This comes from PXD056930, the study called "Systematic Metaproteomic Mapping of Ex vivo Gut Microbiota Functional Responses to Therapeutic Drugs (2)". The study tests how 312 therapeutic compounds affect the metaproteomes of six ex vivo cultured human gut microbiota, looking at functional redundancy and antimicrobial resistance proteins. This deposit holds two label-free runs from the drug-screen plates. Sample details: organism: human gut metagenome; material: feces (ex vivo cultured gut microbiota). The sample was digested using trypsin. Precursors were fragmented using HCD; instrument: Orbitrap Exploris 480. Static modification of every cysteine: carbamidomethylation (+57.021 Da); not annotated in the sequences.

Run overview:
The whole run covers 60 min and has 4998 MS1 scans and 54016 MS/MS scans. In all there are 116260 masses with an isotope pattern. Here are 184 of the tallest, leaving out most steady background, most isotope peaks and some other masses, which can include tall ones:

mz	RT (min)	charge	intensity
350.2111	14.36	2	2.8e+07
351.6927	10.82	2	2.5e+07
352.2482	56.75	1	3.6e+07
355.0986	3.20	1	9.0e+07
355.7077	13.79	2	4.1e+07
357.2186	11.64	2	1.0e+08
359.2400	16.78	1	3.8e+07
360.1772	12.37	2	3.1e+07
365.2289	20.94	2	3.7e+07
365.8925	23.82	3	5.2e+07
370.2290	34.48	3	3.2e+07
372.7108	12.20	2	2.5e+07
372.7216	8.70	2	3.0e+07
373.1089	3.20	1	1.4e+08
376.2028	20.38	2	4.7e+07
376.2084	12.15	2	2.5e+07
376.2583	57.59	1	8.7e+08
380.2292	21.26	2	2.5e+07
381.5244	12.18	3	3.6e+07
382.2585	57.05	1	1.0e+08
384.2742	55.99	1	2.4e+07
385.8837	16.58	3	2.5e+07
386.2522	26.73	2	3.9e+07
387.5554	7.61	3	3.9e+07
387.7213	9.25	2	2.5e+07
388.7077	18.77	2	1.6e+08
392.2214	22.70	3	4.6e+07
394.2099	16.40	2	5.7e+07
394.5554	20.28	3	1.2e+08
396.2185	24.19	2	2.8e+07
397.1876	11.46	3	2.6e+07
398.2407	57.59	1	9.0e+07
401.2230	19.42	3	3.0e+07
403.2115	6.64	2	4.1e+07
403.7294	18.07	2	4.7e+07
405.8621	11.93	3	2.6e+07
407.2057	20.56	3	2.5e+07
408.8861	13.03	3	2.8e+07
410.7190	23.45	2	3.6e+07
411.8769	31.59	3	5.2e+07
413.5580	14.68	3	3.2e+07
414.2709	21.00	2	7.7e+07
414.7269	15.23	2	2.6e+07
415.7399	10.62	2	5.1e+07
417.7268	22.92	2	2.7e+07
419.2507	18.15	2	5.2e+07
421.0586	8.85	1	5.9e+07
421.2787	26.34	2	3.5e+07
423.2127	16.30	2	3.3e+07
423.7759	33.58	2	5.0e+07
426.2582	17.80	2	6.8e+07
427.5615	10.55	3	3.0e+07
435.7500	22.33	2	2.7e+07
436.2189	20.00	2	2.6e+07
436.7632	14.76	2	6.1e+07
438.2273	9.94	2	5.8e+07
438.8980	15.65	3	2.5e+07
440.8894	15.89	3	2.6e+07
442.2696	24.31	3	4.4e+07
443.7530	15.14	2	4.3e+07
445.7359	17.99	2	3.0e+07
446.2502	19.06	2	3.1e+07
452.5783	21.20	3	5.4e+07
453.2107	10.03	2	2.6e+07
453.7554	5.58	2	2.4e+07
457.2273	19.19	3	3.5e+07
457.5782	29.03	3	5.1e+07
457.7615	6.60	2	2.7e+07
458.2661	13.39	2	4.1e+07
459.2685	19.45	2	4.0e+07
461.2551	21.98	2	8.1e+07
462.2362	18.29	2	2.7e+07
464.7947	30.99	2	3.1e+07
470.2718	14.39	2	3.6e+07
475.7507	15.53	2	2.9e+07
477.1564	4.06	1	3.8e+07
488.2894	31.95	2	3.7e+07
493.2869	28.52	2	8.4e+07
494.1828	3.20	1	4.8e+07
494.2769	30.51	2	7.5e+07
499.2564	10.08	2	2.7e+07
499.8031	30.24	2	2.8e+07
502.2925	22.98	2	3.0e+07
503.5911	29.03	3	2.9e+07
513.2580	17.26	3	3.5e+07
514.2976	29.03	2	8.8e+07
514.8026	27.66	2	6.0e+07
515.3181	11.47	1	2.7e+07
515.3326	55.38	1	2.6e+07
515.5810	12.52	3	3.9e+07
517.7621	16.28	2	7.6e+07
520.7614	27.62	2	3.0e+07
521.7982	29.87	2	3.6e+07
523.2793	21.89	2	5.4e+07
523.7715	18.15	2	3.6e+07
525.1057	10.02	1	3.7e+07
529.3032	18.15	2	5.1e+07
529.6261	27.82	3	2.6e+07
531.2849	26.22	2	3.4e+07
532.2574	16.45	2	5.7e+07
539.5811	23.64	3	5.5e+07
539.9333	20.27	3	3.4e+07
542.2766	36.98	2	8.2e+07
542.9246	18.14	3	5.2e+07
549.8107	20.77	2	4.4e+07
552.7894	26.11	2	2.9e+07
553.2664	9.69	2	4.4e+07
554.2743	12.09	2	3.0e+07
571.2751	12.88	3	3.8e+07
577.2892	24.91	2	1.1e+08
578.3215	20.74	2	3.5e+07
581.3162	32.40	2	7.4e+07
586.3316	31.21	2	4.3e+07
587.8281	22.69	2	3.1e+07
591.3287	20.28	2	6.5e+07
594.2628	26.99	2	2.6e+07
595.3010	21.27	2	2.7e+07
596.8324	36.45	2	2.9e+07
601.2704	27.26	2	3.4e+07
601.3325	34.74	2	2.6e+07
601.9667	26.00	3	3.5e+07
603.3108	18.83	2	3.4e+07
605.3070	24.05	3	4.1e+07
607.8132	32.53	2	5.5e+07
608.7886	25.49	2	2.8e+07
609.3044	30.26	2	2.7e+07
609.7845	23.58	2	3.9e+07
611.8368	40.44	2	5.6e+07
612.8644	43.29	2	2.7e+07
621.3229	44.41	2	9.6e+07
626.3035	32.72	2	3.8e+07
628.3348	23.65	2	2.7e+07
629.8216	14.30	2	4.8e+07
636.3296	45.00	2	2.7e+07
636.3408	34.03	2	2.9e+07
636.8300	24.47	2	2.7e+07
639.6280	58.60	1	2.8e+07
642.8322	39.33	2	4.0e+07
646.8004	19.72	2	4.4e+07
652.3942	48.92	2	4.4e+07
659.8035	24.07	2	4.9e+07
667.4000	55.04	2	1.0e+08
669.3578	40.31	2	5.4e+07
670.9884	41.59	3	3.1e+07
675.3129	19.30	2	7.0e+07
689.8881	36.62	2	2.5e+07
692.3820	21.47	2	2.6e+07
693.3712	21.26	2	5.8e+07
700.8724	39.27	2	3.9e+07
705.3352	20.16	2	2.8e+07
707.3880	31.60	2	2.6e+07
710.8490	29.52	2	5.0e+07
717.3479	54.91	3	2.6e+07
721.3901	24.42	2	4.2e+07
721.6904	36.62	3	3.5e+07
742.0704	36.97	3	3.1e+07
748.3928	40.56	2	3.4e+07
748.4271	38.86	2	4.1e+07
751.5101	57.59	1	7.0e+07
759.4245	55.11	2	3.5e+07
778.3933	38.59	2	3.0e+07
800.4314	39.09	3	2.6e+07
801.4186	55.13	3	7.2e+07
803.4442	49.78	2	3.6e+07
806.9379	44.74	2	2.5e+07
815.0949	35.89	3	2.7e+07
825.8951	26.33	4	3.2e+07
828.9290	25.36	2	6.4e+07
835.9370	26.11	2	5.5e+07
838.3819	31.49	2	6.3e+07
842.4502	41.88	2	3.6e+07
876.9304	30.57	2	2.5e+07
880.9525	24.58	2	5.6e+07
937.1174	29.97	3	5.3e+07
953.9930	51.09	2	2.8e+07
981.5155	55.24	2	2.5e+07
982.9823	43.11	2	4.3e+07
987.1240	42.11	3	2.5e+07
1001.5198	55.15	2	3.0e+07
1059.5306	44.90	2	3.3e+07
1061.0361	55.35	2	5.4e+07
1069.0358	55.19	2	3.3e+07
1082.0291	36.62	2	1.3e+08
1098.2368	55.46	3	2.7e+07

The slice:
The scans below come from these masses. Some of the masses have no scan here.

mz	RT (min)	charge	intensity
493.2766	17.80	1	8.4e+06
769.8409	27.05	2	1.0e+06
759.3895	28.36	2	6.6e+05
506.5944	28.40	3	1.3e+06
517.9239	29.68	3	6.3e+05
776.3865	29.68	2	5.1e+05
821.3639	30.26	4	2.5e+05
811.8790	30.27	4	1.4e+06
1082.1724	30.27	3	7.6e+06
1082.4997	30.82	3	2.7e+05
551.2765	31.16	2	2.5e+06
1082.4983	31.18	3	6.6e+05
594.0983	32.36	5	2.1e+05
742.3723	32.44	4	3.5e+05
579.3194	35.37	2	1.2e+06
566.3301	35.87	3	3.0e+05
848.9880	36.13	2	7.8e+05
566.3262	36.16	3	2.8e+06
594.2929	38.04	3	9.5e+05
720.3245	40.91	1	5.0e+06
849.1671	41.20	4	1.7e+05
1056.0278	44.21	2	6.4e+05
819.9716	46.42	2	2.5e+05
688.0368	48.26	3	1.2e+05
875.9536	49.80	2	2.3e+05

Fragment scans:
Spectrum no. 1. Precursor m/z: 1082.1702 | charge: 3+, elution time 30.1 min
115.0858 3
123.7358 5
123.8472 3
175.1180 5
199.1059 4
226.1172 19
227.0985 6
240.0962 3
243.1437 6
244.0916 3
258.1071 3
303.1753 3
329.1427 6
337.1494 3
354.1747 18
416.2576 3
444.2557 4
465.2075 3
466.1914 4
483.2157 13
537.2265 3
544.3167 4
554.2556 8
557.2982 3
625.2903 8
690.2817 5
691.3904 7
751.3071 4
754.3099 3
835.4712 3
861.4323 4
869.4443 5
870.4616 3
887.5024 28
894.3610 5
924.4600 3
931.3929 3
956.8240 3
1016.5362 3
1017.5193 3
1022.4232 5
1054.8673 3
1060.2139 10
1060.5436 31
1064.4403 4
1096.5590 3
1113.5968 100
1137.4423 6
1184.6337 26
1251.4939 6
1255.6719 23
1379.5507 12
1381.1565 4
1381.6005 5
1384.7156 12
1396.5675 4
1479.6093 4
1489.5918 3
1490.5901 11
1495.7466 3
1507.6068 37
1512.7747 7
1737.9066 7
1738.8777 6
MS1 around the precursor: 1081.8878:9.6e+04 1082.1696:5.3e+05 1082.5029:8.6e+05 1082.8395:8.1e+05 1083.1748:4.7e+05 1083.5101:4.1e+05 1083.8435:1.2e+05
Peptide: AENENAQHQDNQQPQQEAAPEPVFQLQR, 99%
Matched peaks: y9 = 1113.60, b13 = 1507.61, y7 = 887.50, y10 = 1184.63, y11 = 1255.67, QP internal = 226.12, QQP internal = 354.17, PQQE internal = 483.22, y12 = 1384.72, b12 = 1379.55, b13-NH3 = 1490.59, PQQEA internal = 554.26, PQQEAA internal = 625.29, y5 = 691.39, y13 = 1512.77, QEA internal = 329.14, b10 = 1137.44, b11 = 1251.49, y1 = 175.12, b9 = 1022.42, b8 = 894.36, y15^2+ = 869.44, b12^2+ = 690.28, y7^2+ = 444.26, a13 = 1479.61, y4 = 544.32, y3 = 416.26, y9^2+ = 557.30, b13^2+ = 754.31, y13-NH3 = 1495.75, y16-H2O^2+ = 924.46, y8 = 1016.54, y9-NH3 = 1096.56, QE internal = 258.11, EN internal = 244.09, QE-H2O internal = 240.10, b13-H2O = 1489.59, y2 = 303.18

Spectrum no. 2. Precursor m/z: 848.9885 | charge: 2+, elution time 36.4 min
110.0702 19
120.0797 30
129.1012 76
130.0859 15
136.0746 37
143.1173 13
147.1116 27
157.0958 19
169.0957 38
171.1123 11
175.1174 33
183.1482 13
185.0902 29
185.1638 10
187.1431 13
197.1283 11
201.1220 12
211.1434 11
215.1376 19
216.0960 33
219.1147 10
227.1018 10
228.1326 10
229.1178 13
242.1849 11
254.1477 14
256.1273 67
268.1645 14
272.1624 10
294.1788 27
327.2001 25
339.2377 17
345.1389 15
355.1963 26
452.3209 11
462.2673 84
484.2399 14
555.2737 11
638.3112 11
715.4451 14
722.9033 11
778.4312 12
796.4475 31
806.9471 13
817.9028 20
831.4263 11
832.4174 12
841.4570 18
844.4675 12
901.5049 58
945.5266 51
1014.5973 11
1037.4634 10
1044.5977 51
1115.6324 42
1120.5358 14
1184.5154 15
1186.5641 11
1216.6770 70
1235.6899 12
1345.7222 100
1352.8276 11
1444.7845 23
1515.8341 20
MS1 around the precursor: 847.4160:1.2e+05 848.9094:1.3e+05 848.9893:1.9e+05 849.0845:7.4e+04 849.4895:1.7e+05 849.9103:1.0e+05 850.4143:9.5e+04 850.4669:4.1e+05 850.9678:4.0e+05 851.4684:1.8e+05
Peptide: TNEPIKIPAATVPAFK, 99%
Matched peaks: y4 = 462.27, y1-H2O = 129.10, y9 = 901.50, b2 = 216.10, b7 = 796.45, Imm-F = 120.08, y2 = 294.18, y1 = 147.11, PIK internal = 339.24, y1-NH3 = 130.09, b3 = 345.14, VPA internal = 268.16, b7-H2O = 778.43, b12 = 1235.69, b5 = 555.27, y10 = 1014.60, y13 = 1352.83, PIKI internal = 452.32

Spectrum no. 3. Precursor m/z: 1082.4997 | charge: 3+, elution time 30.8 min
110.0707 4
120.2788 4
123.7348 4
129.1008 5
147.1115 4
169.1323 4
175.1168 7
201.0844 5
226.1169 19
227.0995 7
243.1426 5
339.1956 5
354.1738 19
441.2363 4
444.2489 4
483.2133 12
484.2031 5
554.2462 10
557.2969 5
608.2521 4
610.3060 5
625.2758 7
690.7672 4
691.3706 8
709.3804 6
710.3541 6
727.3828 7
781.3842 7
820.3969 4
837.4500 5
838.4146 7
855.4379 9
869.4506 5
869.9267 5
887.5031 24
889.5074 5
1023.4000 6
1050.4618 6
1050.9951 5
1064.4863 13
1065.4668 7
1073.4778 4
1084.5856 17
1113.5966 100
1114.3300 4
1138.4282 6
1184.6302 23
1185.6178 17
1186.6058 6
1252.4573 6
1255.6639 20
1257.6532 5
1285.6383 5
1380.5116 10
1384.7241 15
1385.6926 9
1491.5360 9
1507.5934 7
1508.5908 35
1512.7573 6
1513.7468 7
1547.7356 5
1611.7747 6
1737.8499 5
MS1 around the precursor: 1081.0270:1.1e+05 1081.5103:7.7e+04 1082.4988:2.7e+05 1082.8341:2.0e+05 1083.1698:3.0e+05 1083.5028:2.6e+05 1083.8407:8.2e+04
Peptide: AENEN[+0.9840]AQHQDNQQPQQEAAPEPVFQLQR, 40%; AEN[+0.9840]ENAQHQDNQQPQQEAAPEPVFQLQR, 35%; AENENAQ[+0.9840]HQDNQQPQQEAAPEPVFQLQR, 5%; AENENAQHQ[+0.9840]DNQQPQQEAAPEPVFQLQR, 5%
Localization is not certain.
Matched peaks (first sequence): y9 = 1113.60, b13 = 1508.59, y7 = 887.50, y10 = 1184.63, y11 = 1255.66, QQP internal = 354.17, QP internal = 226.12, y12 = 1384.72, PQQE internal = 483.21, b12 = 1380.51, b13-NH3 = 1491.54, y5 = 691.37, PE internal = 227.10, y1 = 175.12, b9 = 1023.40, y13 = 1512.76, b10 = 1138.43, b11 = 1252.46, y15 = 1737.85, y9^2+ = 557.30, y15^2+ = 869.45, b2 = 201.08, b12^2+ = 690.77, y7^2+ = 444.25, Imm-H = 110.07

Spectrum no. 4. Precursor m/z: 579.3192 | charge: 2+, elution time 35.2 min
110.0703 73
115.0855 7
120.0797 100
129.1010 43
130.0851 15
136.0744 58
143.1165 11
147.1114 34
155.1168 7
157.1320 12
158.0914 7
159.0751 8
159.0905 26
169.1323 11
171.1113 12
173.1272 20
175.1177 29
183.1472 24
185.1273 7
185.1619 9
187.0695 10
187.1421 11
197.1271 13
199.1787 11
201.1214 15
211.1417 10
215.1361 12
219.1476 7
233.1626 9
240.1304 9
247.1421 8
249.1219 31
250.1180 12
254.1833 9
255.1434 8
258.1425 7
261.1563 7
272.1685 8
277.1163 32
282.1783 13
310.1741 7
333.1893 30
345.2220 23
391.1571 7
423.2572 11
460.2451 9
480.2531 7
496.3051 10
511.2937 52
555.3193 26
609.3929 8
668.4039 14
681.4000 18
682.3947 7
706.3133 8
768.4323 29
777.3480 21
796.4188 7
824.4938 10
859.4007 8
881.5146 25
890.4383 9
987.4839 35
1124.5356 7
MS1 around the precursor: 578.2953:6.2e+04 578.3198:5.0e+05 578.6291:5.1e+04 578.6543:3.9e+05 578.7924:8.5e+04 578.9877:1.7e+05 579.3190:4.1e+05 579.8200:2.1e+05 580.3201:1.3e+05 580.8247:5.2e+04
Peptide: FELSGIPAAPR, 99%
Matched peaks: Imm-F = 120.08, y5 = 511.29, b2 = 277.12, a2 = 249.12, y1 = 175.12, y8 = 768.43, y9 = 881.51, y7 = 681.40, IPA internal = 282.18, PAA internal = 240.13, y2-NH3 = 255.14, y2 = 272.17, y1-NH3 = 158.09, LSG internal = 258.14

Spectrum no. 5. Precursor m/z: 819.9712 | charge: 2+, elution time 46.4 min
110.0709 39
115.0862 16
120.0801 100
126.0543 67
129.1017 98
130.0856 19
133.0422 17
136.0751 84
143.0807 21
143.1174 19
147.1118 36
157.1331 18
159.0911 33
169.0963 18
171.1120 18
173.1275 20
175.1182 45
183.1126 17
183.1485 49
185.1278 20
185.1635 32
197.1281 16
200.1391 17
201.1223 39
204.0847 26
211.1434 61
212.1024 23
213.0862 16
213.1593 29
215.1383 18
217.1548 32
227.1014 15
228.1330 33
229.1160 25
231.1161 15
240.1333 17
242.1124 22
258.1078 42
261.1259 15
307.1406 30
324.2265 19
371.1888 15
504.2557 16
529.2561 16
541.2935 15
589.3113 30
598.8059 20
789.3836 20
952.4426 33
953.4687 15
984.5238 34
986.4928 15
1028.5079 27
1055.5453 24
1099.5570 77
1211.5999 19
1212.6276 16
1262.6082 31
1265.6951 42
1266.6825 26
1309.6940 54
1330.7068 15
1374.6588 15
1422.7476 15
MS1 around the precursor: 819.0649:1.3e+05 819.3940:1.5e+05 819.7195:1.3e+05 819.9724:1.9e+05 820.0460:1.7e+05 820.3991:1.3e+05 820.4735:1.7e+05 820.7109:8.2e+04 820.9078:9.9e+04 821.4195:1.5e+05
Peptide: GAVETAEKLEAPLIVV, 75%
Matched peaks: b11 = 1099.56, b13 = 1309.69, b3 = 228.13, y2 = 217.15, b10 = 1028.51, b12^2+ = 598.81, a3 = 200.14, b6 = 529.26, b14 = 1422.75

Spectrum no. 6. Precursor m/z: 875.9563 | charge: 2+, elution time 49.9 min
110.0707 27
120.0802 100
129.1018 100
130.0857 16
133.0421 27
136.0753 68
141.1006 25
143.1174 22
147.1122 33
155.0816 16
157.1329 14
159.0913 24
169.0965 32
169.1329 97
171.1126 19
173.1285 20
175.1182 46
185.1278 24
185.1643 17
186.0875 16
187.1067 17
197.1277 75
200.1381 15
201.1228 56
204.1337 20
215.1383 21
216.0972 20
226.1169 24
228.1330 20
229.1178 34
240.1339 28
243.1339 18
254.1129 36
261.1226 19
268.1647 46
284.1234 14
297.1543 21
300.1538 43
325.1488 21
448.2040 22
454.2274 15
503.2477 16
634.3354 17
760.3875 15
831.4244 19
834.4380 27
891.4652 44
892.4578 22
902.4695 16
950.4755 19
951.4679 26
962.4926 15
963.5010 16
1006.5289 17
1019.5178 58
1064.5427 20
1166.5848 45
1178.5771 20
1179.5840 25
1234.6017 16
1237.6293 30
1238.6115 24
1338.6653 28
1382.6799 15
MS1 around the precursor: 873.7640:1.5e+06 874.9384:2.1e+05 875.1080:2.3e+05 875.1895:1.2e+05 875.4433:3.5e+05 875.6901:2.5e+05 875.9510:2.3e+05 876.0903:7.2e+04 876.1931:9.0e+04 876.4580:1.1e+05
Peptide: DIALTAFGAGPGSFTGLR, 99%
Matched peaks: Imm-F = 120.08, y11 = 1019.52, a2 = 201.12, y1 = 175.12, y12 = 1166.58, y9 = 891.47, b3 = 300.15, b2 = 229.12, y13 = 1237.63, y14 = 1338.67, y8 = 834.44, AGP internal = 226.12, y10 iso1 = 963.50, GAG internal = 186.09, y10 = 962.49

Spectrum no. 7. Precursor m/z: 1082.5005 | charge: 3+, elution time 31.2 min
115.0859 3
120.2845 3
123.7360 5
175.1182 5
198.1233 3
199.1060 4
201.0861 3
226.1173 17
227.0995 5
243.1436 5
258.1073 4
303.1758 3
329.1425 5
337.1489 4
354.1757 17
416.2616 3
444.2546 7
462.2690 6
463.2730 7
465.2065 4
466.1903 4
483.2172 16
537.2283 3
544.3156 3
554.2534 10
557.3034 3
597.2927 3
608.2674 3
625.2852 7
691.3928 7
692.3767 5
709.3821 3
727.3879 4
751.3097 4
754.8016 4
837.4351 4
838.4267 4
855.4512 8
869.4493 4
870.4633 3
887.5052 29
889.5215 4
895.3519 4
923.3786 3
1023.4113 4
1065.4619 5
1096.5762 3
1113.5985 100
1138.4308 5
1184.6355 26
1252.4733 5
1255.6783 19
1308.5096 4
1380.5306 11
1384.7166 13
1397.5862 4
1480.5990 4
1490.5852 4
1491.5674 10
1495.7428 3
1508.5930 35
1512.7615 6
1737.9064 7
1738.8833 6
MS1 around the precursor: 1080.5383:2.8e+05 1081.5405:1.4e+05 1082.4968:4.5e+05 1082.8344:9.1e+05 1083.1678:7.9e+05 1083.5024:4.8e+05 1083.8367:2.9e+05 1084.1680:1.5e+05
Peptide: AENEN[+0.9840]AQHQDNQQPQQEAAPEPVFQLQR, 50%; AEN[+0.9840]ENAQHQDNQQPQQEAAPEPVFQLQR, 40%; AENENAQ[+0.9840]HQDNQQPQQEAAPEPVFQLQR, 5%
Localization is not certain.
Matched peaks (first sequence): y9 = 1113.60, b13 = 1508.59, y7 = 887.51, y10 = 1184.64, y11 = 1255.68, QQP internal = 354.18, QP internal = 226.12, PQQE internal = 483.22, y12 = 1384.72, b12 = 1380.53, PQQEA internal = 554.25, b13-NH3 = 1491.57, y7^2+ = 444.25, y15 = 1737.91, y5 = 691.39, y13 = 1512.76, QEA internal = 329.14, b11 = 1252.47, y1 = 175.12, b10 = 1138.43, PE internal = 227.10, b9 = 1023.41, b8 = 895.35, a13 = 1480.60, PE-CO internal = 199.11, y15^2+ = 869.45, QE internal = 258.11, b13-H2O = 1490.59, b13^2+ = 754.80, y4 = 544.32, y9-NH3 = 1096.58, y13-NH3 = 1495.74, y9^2+ = 557.30, y3 = 416.26, QP-CO internal = 198.12, y2 = 303.18, b2 = 201.09

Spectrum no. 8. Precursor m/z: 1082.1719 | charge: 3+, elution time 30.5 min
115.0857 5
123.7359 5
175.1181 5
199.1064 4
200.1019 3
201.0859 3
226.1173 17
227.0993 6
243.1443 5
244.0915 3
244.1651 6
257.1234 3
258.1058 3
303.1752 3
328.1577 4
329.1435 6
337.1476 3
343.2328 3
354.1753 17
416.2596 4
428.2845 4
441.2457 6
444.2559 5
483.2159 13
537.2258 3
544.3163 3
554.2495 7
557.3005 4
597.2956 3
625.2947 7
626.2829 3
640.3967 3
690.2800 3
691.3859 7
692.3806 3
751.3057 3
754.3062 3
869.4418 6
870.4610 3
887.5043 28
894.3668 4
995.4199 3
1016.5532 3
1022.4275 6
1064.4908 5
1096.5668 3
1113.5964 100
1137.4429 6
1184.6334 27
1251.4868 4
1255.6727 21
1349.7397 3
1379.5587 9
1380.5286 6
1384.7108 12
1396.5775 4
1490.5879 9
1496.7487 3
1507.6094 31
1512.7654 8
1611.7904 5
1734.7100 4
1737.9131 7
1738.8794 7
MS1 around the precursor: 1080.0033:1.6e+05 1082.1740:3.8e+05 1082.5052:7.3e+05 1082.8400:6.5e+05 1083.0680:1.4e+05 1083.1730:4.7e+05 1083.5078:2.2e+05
The same precursor as scan 1 and at about the same time. The peaks in common include scan 1's y8, y9, y9^2+, y10, y11, y12, y13 and y15^2+.
Peptide: AENENAQHQDNQQPQQEAAPEPVFQLQR, 99%
Matched peaks: y9 = 1113.60, b13 = 1507.61, y7 = 887.50, y10 = 1184.63, y11 = 1255.67, QQP internal = 354.18, QP internal = 226.12, PQQE internal = 483.22, y12 = 1384.71, b13-NH3 = 1490.59, b12 = 1379.56, y13 = 1512.77, y5 = 691.39, PQQEAA internal = 625.29, PQQEA internal = 554.25, b10 = 1137.44, b9 = 1022.43, PE internal = 227.10, QEA internal = 329.14, y15^2+ = 869.44, y7^2+ = 444.26, y1 = 175.12, b11 = 1251.49, y9^2+ = 557.30, PE-CO internal = 199.11, b8 = 894.37, y3 = 416.26, y9-NH3 = 1096.57, y4 = 544.32, y8 = 1016.55, b2 = 201.09, b12^2+ = 690.28, b13^2+ = 754.31, AQ internal = 200.10, EN internal = 244.09, QE internal = 258.11, b17^2+ = 995.42, y2 = 303.18, QQ internal = 257.12

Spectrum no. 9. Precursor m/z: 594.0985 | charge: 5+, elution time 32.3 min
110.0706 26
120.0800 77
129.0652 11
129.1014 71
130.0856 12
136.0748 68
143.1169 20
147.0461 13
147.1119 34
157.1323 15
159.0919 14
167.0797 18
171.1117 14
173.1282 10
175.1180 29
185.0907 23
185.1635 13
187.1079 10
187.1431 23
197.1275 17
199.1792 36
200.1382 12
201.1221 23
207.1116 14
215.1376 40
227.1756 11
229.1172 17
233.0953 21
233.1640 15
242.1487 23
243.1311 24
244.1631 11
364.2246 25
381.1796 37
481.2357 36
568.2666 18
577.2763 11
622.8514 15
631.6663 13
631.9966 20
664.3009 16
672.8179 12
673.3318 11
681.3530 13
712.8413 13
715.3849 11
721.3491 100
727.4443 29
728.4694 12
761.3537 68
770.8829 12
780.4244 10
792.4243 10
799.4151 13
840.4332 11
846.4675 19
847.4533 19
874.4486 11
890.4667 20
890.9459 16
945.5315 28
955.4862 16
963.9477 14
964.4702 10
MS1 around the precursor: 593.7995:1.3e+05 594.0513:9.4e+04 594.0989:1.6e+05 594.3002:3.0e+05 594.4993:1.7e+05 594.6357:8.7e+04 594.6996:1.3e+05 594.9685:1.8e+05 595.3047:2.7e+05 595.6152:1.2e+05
Peptide: LTESHIVFIDGN[+0.9840]GKHEEGKLPSSEWR, 75%
Matched peaks: Imm-F = 120.08, y6 = 761.35, b2 = 215.14, y6^2+ = 381.18, y1 = 175.12, Imm-H = 110.07, a2 = 187.14, b5 = 568.27, b2-H2O = 197.13, y5 = 664.30, Imm-W = 159.09, y17^2+ = 963.95, b6 = 681.35, y4 = 577.28, y7 = 874.45, b7 = 780.42

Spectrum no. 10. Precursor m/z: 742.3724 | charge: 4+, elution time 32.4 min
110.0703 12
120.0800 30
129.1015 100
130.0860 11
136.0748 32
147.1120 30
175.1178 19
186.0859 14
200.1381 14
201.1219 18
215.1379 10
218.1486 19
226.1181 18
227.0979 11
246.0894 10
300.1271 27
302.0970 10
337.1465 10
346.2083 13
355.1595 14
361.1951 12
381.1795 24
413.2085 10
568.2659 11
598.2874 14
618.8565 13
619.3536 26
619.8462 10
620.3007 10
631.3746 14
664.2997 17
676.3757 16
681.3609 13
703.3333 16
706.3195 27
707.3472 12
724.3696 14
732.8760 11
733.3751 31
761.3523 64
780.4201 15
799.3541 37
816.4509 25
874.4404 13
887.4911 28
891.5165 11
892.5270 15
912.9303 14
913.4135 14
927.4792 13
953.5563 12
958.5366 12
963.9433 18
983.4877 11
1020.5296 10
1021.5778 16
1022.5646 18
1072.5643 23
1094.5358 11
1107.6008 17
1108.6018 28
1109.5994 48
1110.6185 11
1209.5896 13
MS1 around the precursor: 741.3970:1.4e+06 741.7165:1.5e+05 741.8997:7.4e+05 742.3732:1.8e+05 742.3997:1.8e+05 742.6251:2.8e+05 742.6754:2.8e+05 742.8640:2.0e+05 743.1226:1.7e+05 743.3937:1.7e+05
Peptide: LTESHIVFIDGN[+0.9840]GKHEEGKLPSSEWR, 70%
Matched peaks: y6 = 761.35, Imm-F = 120.08, y6^2+ = 381.18, y1 = 175.12, y17^2+ = 963.94, b9-H2O = 1022.56, y5 = 664.30, b7 = 780.42, b8 = 927.48, y7 = 874.44, Imm-H = 110.07, y2 = 361.20, b5 = 568.27, b2 = 215.14

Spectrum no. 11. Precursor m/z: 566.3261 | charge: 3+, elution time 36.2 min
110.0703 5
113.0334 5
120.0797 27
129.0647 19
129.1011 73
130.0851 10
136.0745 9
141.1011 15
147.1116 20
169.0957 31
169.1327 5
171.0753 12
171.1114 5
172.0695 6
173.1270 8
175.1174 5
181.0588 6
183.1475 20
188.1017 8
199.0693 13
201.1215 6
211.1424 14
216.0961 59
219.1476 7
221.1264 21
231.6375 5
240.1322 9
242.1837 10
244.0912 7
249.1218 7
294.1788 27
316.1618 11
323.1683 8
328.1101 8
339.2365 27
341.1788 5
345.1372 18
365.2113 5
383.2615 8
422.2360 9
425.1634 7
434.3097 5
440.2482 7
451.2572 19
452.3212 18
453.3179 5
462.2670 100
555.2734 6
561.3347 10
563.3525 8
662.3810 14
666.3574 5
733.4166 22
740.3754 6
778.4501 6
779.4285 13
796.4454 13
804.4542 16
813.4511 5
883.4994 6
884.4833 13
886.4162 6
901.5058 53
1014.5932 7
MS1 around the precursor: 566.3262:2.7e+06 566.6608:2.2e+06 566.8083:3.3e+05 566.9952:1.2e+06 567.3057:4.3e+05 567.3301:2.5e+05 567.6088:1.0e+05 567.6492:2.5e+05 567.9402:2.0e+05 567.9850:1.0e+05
The same neutral mass as scan 2, at another charge and at about the same time. Recurring here: scan 2's b3, b5, b7, y1, y2, y4, y9 and y10.
Peptide: TNEPIKIPAATVPAFK, 99%
Matched peaks: y4 = 462.27, y1-H2O = 129.10, b2 = 216.10, y9 = 901.51, PA internal = 169.10, PIK internal = 339.24, Imm-F = 120.08, y2 = 294.18, y7 = 733.42, y1 = 147.11, PI-CO internal = 183.15, y9^2+ = 451.26, PIKI internal = 452.32, b3 = 345.14, y8 = 804.45, PA-CO internal = 141.10, PI internal = 211.14, y6 = 662.38, y9-NH3 = 884.48, b2-NH3 = 199.07, b7 = 796.45, b7-NH3 = 779.43, PAF internal = 316.16, IK internal = 242.18, y1-NH3 = 130.09, y5 = 561.33, PAA internal = 240.13, a2 = 188.10, TV-CO internal = 173.13, b3-NH3 = 328.11, y10 = 1014.59, b4-NH3 = 425.16, NE internal = 244.09, PAATV internal = 440.25, y9-H2O = 883.50, TV internal = 201.12, b5 = 555.27, PAAT internal = 341.18, y4^2+ = 231.64, y3 = 365.21

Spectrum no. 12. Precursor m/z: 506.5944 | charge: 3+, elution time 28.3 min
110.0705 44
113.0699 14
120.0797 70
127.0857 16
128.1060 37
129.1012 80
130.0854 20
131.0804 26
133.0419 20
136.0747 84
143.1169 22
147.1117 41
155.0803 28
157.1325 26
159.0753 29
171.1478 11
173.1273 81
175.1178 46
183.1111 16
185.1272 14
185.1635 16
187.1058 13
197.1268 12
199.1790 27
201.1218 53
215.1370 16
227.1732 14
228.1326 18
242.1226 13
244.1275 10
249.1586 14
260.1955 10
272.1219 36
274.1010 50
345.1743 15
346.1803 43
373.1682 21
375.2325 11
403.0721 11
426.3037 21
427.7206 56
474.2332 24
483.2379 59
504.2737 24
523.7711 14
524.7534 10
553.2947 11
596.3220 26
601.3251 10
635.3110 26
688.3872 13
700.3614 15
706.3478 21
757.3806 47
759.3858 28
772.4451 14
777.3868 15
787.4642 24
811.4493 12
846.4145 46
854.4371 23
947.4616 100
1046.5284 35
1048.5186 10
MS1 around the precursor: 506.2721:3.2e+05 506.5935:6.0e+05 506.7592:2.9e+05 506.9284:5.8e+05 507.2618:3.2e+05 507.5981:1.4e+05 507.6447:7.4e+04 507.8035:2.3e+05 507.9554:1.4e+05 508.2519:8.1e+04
Peptide: VTGDVVTSYIHGGGR, 99%
Matched peaks: y9 = 947.46, Imm-Y = 136.07, a2 = 173.13, y5 = 483.24, b2 = 201.12, TGD internal = 274.10, y1 = 175.12, y8 = 846.41, Imm-H = 110.07, y4 = 346.18, GDV internal = 272.12, y10 = 1046.53, TG internal = 159.08, b8 = 759.39, y6 = 596.32, TG-CO internal = 131.08, y9^2+ = 474.23, b4 = 373.17, b2-H2O = 183.11, a4 = 345.17, y10^2+ = 523.77, y5^2+ = 242.12, b6-H2O = 553.29

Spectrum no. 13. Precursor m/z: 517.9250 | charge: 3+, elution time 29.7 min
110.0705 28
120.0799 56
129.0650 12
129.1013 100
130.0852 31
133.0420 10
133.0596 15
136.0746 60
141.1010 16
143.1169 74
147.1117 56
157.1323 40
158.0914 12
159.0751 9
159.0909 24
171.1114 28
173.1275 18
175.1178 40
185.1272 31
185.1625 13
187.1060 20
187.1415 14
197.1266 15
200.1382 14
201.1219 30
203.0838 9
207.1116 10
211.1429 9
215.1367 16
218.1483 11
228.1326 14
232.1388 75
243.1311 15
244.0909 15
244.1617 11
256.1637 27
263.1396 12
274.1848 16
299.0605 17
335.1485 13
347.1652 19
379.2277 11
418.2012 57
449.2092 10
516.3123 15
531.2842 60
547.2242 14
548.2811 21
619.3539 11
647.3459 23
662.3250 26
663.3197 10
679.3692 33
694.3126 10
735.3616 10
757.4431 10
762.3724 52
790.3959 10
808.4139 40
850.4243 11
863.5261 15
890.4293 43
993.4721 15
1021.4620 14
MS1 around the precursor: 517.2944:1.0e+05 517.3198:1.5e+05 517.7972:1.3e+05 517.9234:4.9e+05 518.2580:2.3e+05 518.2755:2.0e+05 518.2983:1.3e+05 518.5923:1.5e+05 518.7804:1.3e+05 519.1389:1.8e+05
Peptide: YREVVDQMLADGR, 99%
Matched peaks: y2 = 232.14, Imm-Y = 136.07, y5 = 531.28, y4 = 418.20, b6 = 762.37, b7 = 890.43, y1 = 175.12, y6 = 662.33, b5 = 647.35, b4 = 548.28, y3 = 347.17, a8 = 993.47, ADG internal = 244.09, b8 = 1021.46, y1-NH3 = 158.09, a5 = 619.35, b3 = 449.21

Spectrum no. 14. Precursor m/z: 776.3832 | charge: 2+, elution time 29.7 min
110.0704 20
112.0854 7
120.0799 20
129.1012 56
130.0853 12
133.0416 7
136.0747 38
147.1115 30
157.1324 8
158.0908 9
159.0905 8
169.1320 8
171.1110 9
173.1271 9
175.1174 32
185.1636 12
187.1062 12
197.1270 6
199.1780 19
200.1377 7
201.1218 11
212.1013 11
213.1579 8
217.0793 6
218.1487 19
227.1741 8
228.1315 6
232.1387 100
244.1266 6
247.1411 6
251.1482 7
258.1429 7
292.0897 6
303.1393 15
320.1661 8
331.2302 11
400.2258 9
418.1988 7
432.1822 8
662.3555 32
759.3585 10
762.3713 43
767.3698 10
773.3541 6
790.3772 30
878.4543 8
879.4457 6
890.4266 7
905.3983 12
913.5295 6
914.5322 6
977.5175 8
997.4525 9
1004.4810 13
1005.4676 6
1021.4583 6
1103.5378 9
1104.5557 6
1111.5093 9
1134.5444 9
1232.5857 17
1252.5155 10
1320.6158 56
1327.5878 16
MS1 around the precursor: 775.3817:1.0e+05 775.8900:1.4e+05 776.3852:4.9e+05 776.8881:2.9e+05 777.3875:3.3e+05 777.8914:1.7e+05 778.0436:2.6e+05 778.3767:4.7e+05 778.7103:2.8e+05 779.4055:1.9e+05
Same neutral mass as scan 13, at another charge and at about the same time. The peaks in common include scan 13's b6, b7, b8, y1, y2 and y4.
Peptide: YREVVDQMLADGR, 99%
Matched peaks: y2 = 232.14, b11 = 1320.62, b6 = 762.37, Imm-Y = 136.07, y1 = 175.12, y7 = 790.38, y11 = 1232.59, b2-NH3 = 303.14, y9 = 1004.48, y8 = 905.40, precursor-H2O^2+ = 767.37, b9 = 1134.54, y10 = 1103.54, y1-NH3 = 158.09, b2 = 320.17, b3-NH3 = 432.18, b7 = 890.43, y4 = 418.20, Imm-R-NH3 = 112.09, y7-NH3 = 773.35, b8 = 1021.46

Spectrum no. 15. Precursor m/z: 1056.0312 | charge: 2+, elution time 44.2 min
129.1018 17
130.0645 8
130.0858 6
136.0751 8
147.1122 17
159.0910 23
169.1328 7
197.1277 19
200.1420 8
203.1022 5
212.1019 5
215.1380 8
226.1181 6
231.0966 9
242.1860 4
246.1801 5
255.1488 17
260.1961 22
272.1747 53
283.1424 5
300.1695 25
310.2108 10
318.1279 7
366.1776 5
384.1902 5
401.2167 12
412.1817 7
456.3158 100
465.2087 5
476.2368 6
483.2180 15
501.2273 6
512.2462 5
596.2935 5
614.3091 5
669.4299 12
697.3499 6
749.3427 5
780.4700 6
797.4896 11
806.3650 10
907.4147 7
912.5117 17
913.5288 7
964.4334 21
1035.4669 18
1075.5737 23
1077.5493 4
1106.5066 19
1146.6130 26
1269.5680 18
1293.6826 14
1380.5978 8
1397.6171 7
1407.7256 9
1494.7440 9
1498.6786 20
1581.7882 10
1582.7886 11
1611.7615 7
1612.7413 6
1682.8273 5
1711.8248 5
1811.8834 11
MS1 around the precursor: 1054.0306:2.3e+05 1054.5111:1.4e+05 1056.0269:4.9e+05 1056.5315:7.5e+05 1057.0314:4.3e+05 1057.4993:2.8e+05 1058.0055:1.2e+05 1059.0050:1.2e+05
Peptide: WLTESSNFAYDQGGVPVLK, 99%
Matched peaks: y4 = 456.32, a2 = 272.17, y11 = 1146.61, b2 = 300.17, Imm-W = 159.09, y10 = 1075.57, y2 = 260.20, VP internal = 197.13, y9 = 912.51, y1-H2O = 129.10, y1 = 147.11, y12 = 1293.68, b3 = 401.22, y7 = 669.43, y8 = 797.49, y17 = 1811.88, y15 iso1 = 1582.79, y15 = 1581.79, PVL internal = 310.21, y14 = 1494.74, TE internal = 231.10, y13 = 1407.73, Imm-Y = 136.08, LT internal = 215.14, VP-CO internal = 169.13, TES internal = 318.13, y1-NH3 = 130.09, TE-CO internal = 203.10, b4-H2O = 512.25, y2-H2O = 242.19

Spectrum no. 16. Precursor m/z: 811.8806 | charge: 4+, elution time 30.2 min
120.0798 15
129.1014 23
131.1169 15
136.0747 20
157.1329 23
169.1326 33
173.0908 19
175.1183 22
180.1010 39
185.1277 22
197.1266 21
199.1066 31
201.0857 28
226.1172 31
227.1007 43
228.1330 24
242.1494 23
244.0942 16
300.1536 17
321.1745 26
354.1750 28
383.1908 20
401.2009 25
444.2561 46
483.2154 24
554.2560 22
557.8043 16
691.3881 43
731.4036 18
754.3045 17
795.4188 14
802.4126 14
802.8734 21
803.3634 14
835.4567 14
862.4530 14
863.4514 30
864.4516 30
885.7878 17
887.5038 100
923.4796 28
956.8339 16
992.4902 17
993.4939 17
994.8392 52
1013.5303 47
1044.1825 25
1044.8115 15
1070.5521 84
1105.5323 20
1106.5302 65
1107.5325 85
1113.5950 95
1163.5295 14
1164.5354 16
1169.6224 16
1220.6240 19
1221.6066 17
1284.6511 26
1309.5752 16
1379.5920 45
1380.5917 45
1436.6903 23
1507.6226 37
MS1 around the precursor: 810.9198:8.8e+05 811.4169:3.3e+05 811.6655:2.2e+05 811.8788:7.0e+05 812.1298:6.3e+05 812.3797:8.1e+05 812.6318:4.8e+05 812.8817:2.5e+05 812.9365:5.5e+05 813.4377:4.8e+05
Same neutral mass as scan 8, at another charge and at about the same time. Recurring here: that scan's b2, b13, b13^2+, y1, y5, y7, y7^2+ and y9.
Peptide: AENENAQHQDNQQPQQEAAPEPVFQLQR, 60%
Matched peaks: y7 = 887.50, y9 = 1113.60, y7^2+ = 444.26, y5 = 691.39, b13 = 1507.62, b2 = 201.09, QQP internal = 354.18, PQQE internal = 483.22, y1 = 175.12, PQQEA internal = 554.26, a2 = 173.09, b13^2+ = 754.30, Imm-F = 120.08

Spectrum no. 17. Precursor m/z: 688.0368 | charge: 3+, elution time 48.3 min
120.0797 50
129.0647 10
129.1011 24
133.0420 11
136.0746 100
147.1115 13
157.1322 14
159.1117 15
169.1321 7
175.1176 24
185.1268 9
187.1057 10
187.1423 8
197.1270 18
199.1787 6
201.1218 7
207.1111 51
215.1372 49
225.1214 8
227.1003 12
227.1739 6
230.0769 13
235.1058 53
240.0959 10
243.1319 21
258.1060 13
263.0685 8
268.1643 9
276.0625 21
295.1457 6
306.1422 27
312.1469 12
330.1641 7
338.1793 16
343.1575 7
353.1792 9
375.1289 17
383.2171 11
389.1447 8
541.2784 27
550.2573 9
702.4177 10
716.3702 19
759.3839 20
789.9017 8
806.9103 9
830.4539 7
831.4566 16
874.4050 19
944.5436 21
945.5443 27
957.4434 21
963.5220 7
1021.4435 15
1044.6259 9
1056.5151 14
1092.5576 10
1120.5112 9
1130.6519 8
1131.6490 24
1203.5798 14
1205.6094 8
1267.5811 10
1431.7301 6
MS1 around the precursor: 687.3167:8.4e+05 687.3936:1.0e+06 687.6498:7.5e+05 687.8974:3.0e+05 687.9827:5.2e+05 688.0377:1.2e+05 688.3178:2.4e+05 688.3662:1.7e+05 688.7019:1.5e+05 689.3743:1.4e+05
Peptide: EQIIFPEIEFEKVDAVR, 90%
Matched peaks: Imm-F = 120.08, y1 = 175.12, y12^2+ = 716.37, b2 = 258.11, b2-H2O = 240.10, y9 = 1092.56, b3-H2O = 353.18, y13^2+ = 789.90, y8 = 963.52, y12 = 1431.73
Another precursor seems to contribute: YAALCDVFVM[+15.9949]DAFGTAHR (3+, m/z 687.32): b2 = 235.11, b3 = 306.14, y5 = 541.28, y7 = 759.38, y8 = 874.41, y9 = 1021.44, y10 = 1120.51, y11 = 1267.58

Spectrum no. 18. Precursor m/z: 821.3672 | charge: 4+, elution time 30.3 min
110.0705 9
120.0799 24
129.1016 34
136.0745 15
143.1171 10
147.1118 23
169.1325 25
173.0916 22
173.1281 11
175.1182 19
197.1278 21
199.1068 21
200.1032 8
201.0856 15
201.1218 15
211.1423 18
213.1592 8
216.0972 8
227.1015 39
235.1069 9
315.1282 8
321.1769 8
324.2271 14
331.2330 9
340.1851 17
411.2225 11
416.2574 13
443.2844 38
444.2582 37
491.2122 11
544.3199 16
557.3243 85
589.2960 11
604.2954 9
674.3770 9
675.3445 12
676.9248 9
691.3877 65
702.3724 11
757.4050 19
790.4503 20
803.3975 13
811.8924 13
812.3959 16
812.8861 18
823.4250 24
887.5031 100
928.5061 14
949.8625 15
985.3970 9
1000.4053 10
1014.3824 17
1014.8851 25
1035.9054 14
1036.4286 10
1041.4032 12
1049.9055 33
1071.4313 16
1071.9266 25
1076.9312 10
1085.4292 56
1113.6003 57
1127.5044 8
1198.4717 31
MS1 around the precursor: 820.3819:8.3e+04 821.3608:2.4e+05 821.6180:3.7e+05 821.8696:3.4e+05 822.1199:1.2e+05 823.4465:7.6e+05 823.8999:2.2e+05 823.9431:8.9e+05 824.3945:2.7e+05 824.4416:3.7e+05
Peptide: AENENAQHQDNQQPQQEAAPEPVFQLQR, carrying a calcium ion in place of two protons (+37.947 Da) at an undetermined site, 40%
Matched peaks: y7 = 887.50, y5 = 691.39, y9 = 1113.60, b19^2+ = 1085.43, PE internal = 227.10, y7^2+ = 444.26, b18^2+ = 1049.91, b21^2+ = 1198.47, PV-CO internal = 169.13, b17^2+ iso1 = 1014.89, Imm-F = 120.08, a2 = 173.09, PE-CO internal = 199.11, PV internal = 197.13, y6 = 790.45, y1 = 175.12, b17^2+ = 1014.38, y14-NH3^2+ = 812.40, y4 = 544.32, b2 = 201.09, b16^2+ = 949.86, y3 = 416.26, b18-NH3^2+ = 1041.40, b19-NH3^2+ = 1076.93, Imm-H = 110.07, AQ internal = 200.10, b3 = 315.13

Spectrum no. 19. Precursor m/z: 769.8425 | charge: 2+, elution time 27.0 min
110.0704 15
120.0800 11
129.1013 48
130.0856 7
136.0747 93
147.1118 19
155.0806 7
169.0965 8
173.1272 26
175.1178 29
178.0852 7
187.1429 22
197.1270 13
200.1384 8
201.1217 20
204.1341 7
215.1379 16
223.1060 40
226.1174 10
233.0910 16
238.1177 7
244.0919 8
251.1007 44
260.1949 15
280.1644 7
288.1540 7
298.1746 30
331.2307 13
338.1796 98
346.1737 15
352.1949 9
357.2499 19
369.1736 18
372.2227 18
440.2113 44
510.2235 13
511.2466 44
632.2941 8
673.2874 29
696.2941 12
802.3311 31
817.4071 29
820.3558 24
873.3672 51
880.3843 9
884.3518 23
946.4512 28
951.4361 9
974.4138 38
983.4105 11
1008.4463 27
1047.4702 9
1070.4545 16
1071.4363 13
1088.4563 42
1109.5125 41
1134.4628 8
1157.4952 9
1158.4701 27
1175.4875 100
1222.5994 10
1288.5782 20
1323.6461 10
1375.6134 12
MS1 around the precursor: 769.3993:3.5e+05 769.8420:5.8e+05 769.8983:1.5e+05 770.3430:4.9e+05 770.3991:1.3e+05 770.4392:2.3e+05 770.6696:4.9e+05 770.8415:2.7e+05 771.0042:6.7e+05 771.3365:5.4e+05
Peptide: YSISNTAEYGDYR, 99%
Matched peaks: y10 = 1175.49, y2 = 338.18, Imm-Y = 136.07, y7 = 873.37, b2 = 251.10, y9 = 1088.46, a2 = 223.11, y8 = 974.41, y6 = 802.33, y5 = 673.29, y1 = 175.12, y10-NH3 = 1158.47, SI-CO internal = 173.13, SI internal = 201.12, y11 = 1288.58, b2-H2O = 233.09, y9-H2O = 1070.45, b3-H2O = 346.17, y4 = 510.22, y9-NH3 = 1071.44, y12 = 1375.61, SIS internal = 288.15

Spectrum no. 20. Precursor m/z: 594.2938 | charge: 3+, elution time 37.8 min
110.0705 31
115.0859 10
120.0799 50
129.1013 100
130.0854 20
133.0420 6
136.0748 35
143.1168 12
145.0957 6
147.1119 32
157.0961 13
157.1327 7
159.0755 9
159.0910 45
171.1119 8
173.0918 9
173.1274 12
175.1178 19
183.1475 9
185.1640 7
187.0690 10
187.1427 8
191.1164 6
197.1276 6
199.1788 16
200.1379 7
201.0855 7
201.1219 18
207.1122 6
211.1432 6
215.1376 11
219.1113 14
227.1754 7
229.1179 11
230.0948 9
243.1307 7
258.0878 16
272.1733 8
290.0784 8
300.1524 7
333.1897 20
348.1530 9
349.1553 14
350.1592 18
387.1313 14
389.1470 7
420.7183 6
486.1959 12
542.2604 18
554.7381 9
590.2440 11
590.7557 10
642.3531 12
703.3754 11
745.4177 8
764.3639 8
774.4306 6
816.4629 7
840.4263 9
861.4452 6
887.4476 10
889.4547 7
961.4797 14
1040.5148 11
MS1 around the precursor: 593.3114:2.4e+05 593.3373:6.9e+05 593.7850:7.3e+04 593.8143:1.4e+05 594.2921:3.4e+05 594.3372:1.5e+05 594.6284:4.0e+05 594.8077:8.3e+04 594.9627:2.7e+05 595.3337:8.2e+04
Peptide: GVPCEVVAEHADAIWK, 90%
Matched peaks: a2 = 129.10, Imm-W = 159.09, y1 = 147.11, Imm-H = 110.07, y1-NH3 = 130.09, y2 = 333.19, y14^3+ = 542.26, PCE internal = 387.13, b2 = 157.10, VPCE internal = 486.20, y6 = 703.38, y9 = 1040.51, y7 = 840.43, y13^2+ = 764.36, VAE internal = 300.15, CEV internal = 389.15, y7^2+ = 420.72, Imm-C(cam) = 133.04

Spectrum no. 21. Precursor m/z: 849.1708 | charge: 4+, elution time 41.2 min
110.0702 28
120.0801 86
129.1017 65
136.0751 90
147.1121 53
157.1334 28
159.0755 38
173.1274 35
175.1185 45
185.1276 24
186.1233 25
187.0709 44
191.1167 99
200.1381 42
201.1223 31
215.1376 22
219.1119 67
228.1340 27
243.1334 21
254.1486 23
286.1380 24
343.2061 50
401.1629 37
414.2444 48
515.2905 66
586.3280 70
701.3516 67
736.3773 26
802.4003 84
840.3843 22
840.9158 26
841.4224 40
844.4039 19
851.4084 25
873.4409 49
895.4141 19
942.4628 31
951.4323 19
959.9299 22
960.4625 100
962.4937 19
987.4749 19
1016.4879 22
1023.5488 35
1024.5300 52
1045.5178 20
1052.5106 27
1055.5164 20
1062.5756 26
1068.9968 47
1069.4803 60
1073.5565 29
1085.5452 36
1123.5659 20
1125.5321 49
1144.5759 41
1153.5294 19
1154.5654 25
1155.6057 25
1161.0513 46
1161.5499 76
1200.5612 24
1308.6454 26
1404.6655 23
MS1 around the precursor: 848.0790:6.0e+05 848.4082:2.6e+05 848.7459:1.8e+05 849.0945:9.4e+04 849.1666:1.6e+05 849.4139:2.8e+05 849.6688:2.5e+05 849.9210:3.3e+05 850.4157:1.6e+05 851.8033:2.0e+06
Peptide: AFEGTQCEELIQHLHGTNAIAISATDATAPAR, 90%
Matched peaks: y10 = 960.46, a2 = 191.12, Imm-F = 120.08, y8 = 802.40, b21^2+ iso1 = 1161.55, y6 = 586.33, b2 = 219.11, y7 = 701.35, y5 = 515.29, y3 = 343.21, b20^2+ = 1125.53, y9 = 873.44, y4 = 414.24, b19^2+ = 1069.00, b21^2+ = 1161.05, y1 = 175.12, EG internal = 187.07, y12 = 1144.58, GT internal = 159.08, IS-CO internal = 173.13, IS internal = 201.12, y10-H2O = 942.46, y11 = 1073.56, AI-CO internal = 157.13, Imm-H = 110.07, AI internal = 185.13, b26^2+ = 1404.67, EL-CO internal = 215.14, EL internal = 243.13

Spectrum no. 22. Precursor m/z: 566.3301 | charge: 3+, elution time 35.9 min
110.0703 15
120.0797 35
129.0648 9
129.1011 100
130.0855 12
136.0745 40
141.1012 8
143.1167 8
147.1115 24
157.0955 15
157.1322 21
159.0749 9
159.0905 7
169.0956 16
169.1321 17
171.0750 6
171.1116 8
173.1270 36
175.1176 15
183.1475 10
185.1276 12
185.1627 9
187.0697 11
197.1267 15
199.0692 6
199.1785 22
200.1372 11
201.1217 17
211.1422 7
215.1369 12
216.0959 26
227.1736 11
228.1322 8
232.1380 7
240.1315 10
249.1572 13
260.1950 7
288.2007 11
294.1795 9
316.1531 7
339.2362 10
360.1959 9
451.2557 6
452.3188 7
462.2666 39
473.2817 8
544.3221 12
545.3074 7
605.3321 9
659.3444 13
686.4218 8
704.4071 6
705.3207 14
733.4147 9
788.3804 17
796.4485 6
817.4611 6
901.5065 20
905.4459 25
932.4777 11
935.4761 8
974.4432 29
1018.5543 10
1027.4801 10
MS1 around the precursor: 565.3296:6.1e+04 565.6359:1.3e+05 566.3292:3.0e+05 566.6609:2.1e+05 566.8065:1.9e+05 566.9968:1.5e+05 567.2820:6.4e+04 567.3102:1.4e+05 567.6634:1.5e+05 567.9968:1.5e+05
The same neutral mass as scan 2, in a different charge state and at about the same time. The peaks in common include that scan's b2, b7, y1, y2, y4 and y9.
Peptide: TNEPIKIPAATVPAFK, 90%
Matched peaks: y1-H2O = 129.10, y4 = 462.27, Imm-F = 120.08, b2 = 216.10, y1 = 147.11, y9 = 901.51, y1-NH3 = 130.09, PIK internal = 339.24, b10-NH3 = 1018.55, PAA internal = 240.13, y2 = 294.18, y7 = 733.41, PIKI internal = 452.32, b2-NH3 = 199.07, y9^2+ = 451.26, b7 = 796.45

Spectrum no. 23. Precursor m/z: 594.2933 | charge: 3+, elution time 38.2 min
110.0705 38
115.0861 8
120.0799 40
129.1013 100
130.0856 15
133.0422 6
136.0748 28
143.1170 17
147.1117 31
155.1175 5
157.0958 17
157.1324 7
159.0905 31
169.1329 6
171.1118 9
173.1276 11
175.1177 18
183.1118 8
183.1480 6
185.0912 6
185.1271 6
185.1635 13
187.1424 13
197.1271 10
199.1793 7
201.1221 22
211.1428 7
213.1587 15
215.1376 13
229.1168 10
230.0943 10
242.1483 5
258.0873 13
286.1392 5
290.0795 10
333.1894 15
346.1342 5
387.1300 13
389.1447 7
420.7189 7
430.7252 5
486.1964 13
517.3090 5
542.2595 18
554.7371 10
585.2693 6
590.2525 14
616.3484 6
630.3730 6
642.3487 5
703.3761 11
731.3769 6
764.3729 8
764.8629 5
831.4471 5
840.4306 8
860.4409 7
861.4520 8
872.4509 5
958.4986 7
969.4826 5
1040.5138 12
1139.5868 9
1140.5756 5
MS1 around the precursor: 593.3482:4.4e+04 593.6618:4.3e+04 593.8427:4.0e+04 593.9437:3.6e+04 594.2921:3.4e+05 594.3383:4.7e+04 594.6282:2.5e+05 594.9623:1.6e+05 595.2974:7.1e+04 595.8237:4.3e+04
Same precursor as scan 20 and at about the same time. Shared peaks include that scan's b2, y1, y2, y6, y7, y7^2+, y9 and y14^3+.
Peptide: GVPCEVVAEHADAIWK, 99%
Matched peaks: a2 = 129.10, Imm-H = 110.07, Imm-W = 159.09, y1 = 147.11, y14^3+ = 542.26, b2 = 157.10, y2 = 333.19, y1-NH3 = 130.09, PCE internal = 387.13, VPCE internal = 486.20, y9 = 1040.51, y6 = 703.38, y10 = 1139.59, y7 = 840.43, y7^2+ = 420.72, CEV internal = 389.14, Imm-C(cam) = 133.04, PCEVV internal = 585.27, y8 = 969.48, y4 = 517.31

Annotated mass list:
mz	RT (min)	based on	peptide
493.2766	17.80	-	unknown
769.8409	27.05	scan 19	YSISNTAEYGDYR
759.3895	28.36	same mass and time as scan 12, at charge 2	VTGDVVTSYIHGGGR
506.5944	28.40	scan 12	VTGDVVTSYIHGGGR
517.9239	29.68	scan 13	YREVVDQMLADGR
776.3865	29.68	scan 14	YREVVDQMLADGR
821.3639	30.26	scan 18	AENENAQHQDNQQPQQEAAPEPVFQLQR + a calcium ion in place of two protons (+37.947 Da) (site open) (only a guess)
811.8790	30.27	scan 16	AENENAQHQDNQQPQQEAAPEPVFQLQR (uncertain)
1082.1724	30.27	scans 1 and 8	AENENAQHQDNQQPQQEAAPEPVFQLQR
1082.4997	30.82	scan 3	AENEN[+0.9840]AQHQDNQQPQQEAAPEPVFQLQR (site uncertain)
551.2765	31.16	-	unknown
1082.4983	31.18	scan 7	AENEN[+0.9840]AQHQDNQQPQQEAAPEPVFQLQR (site uncertain)
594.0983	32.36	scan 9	LTESHIVFIDGN[+0.9840]GKHEEGKLPSSEWR (uncertain)
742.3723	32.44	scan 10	LTESHIVFIDGN[+0.9840]GKHEEGKLPSSEWR (uncertain)
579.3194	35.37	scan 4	FELSGIPAAPR
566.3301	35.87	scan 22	TNEPIKIPAATVPAFK
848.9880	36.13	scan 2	TNEPIKIPAATVPAFK
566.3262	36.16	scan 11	TNEPIKIPAATVPAFK
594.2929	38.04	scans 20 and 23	GVPCEVVAEHADAIWK
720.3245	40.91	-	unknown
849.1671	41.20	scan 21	AFEGTQCEELIQHLHGTNAIAISATDATAPAR
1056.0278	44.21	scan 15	WLTESSNFAYDQGGVPVLK
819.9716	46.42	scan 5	GAVETAEKLEAPLIVV (uncertain)
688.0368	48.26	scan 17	EQIIFPEIEFEKVDAVR
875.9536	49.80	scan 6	DIALTAFGAGPGSFTGLR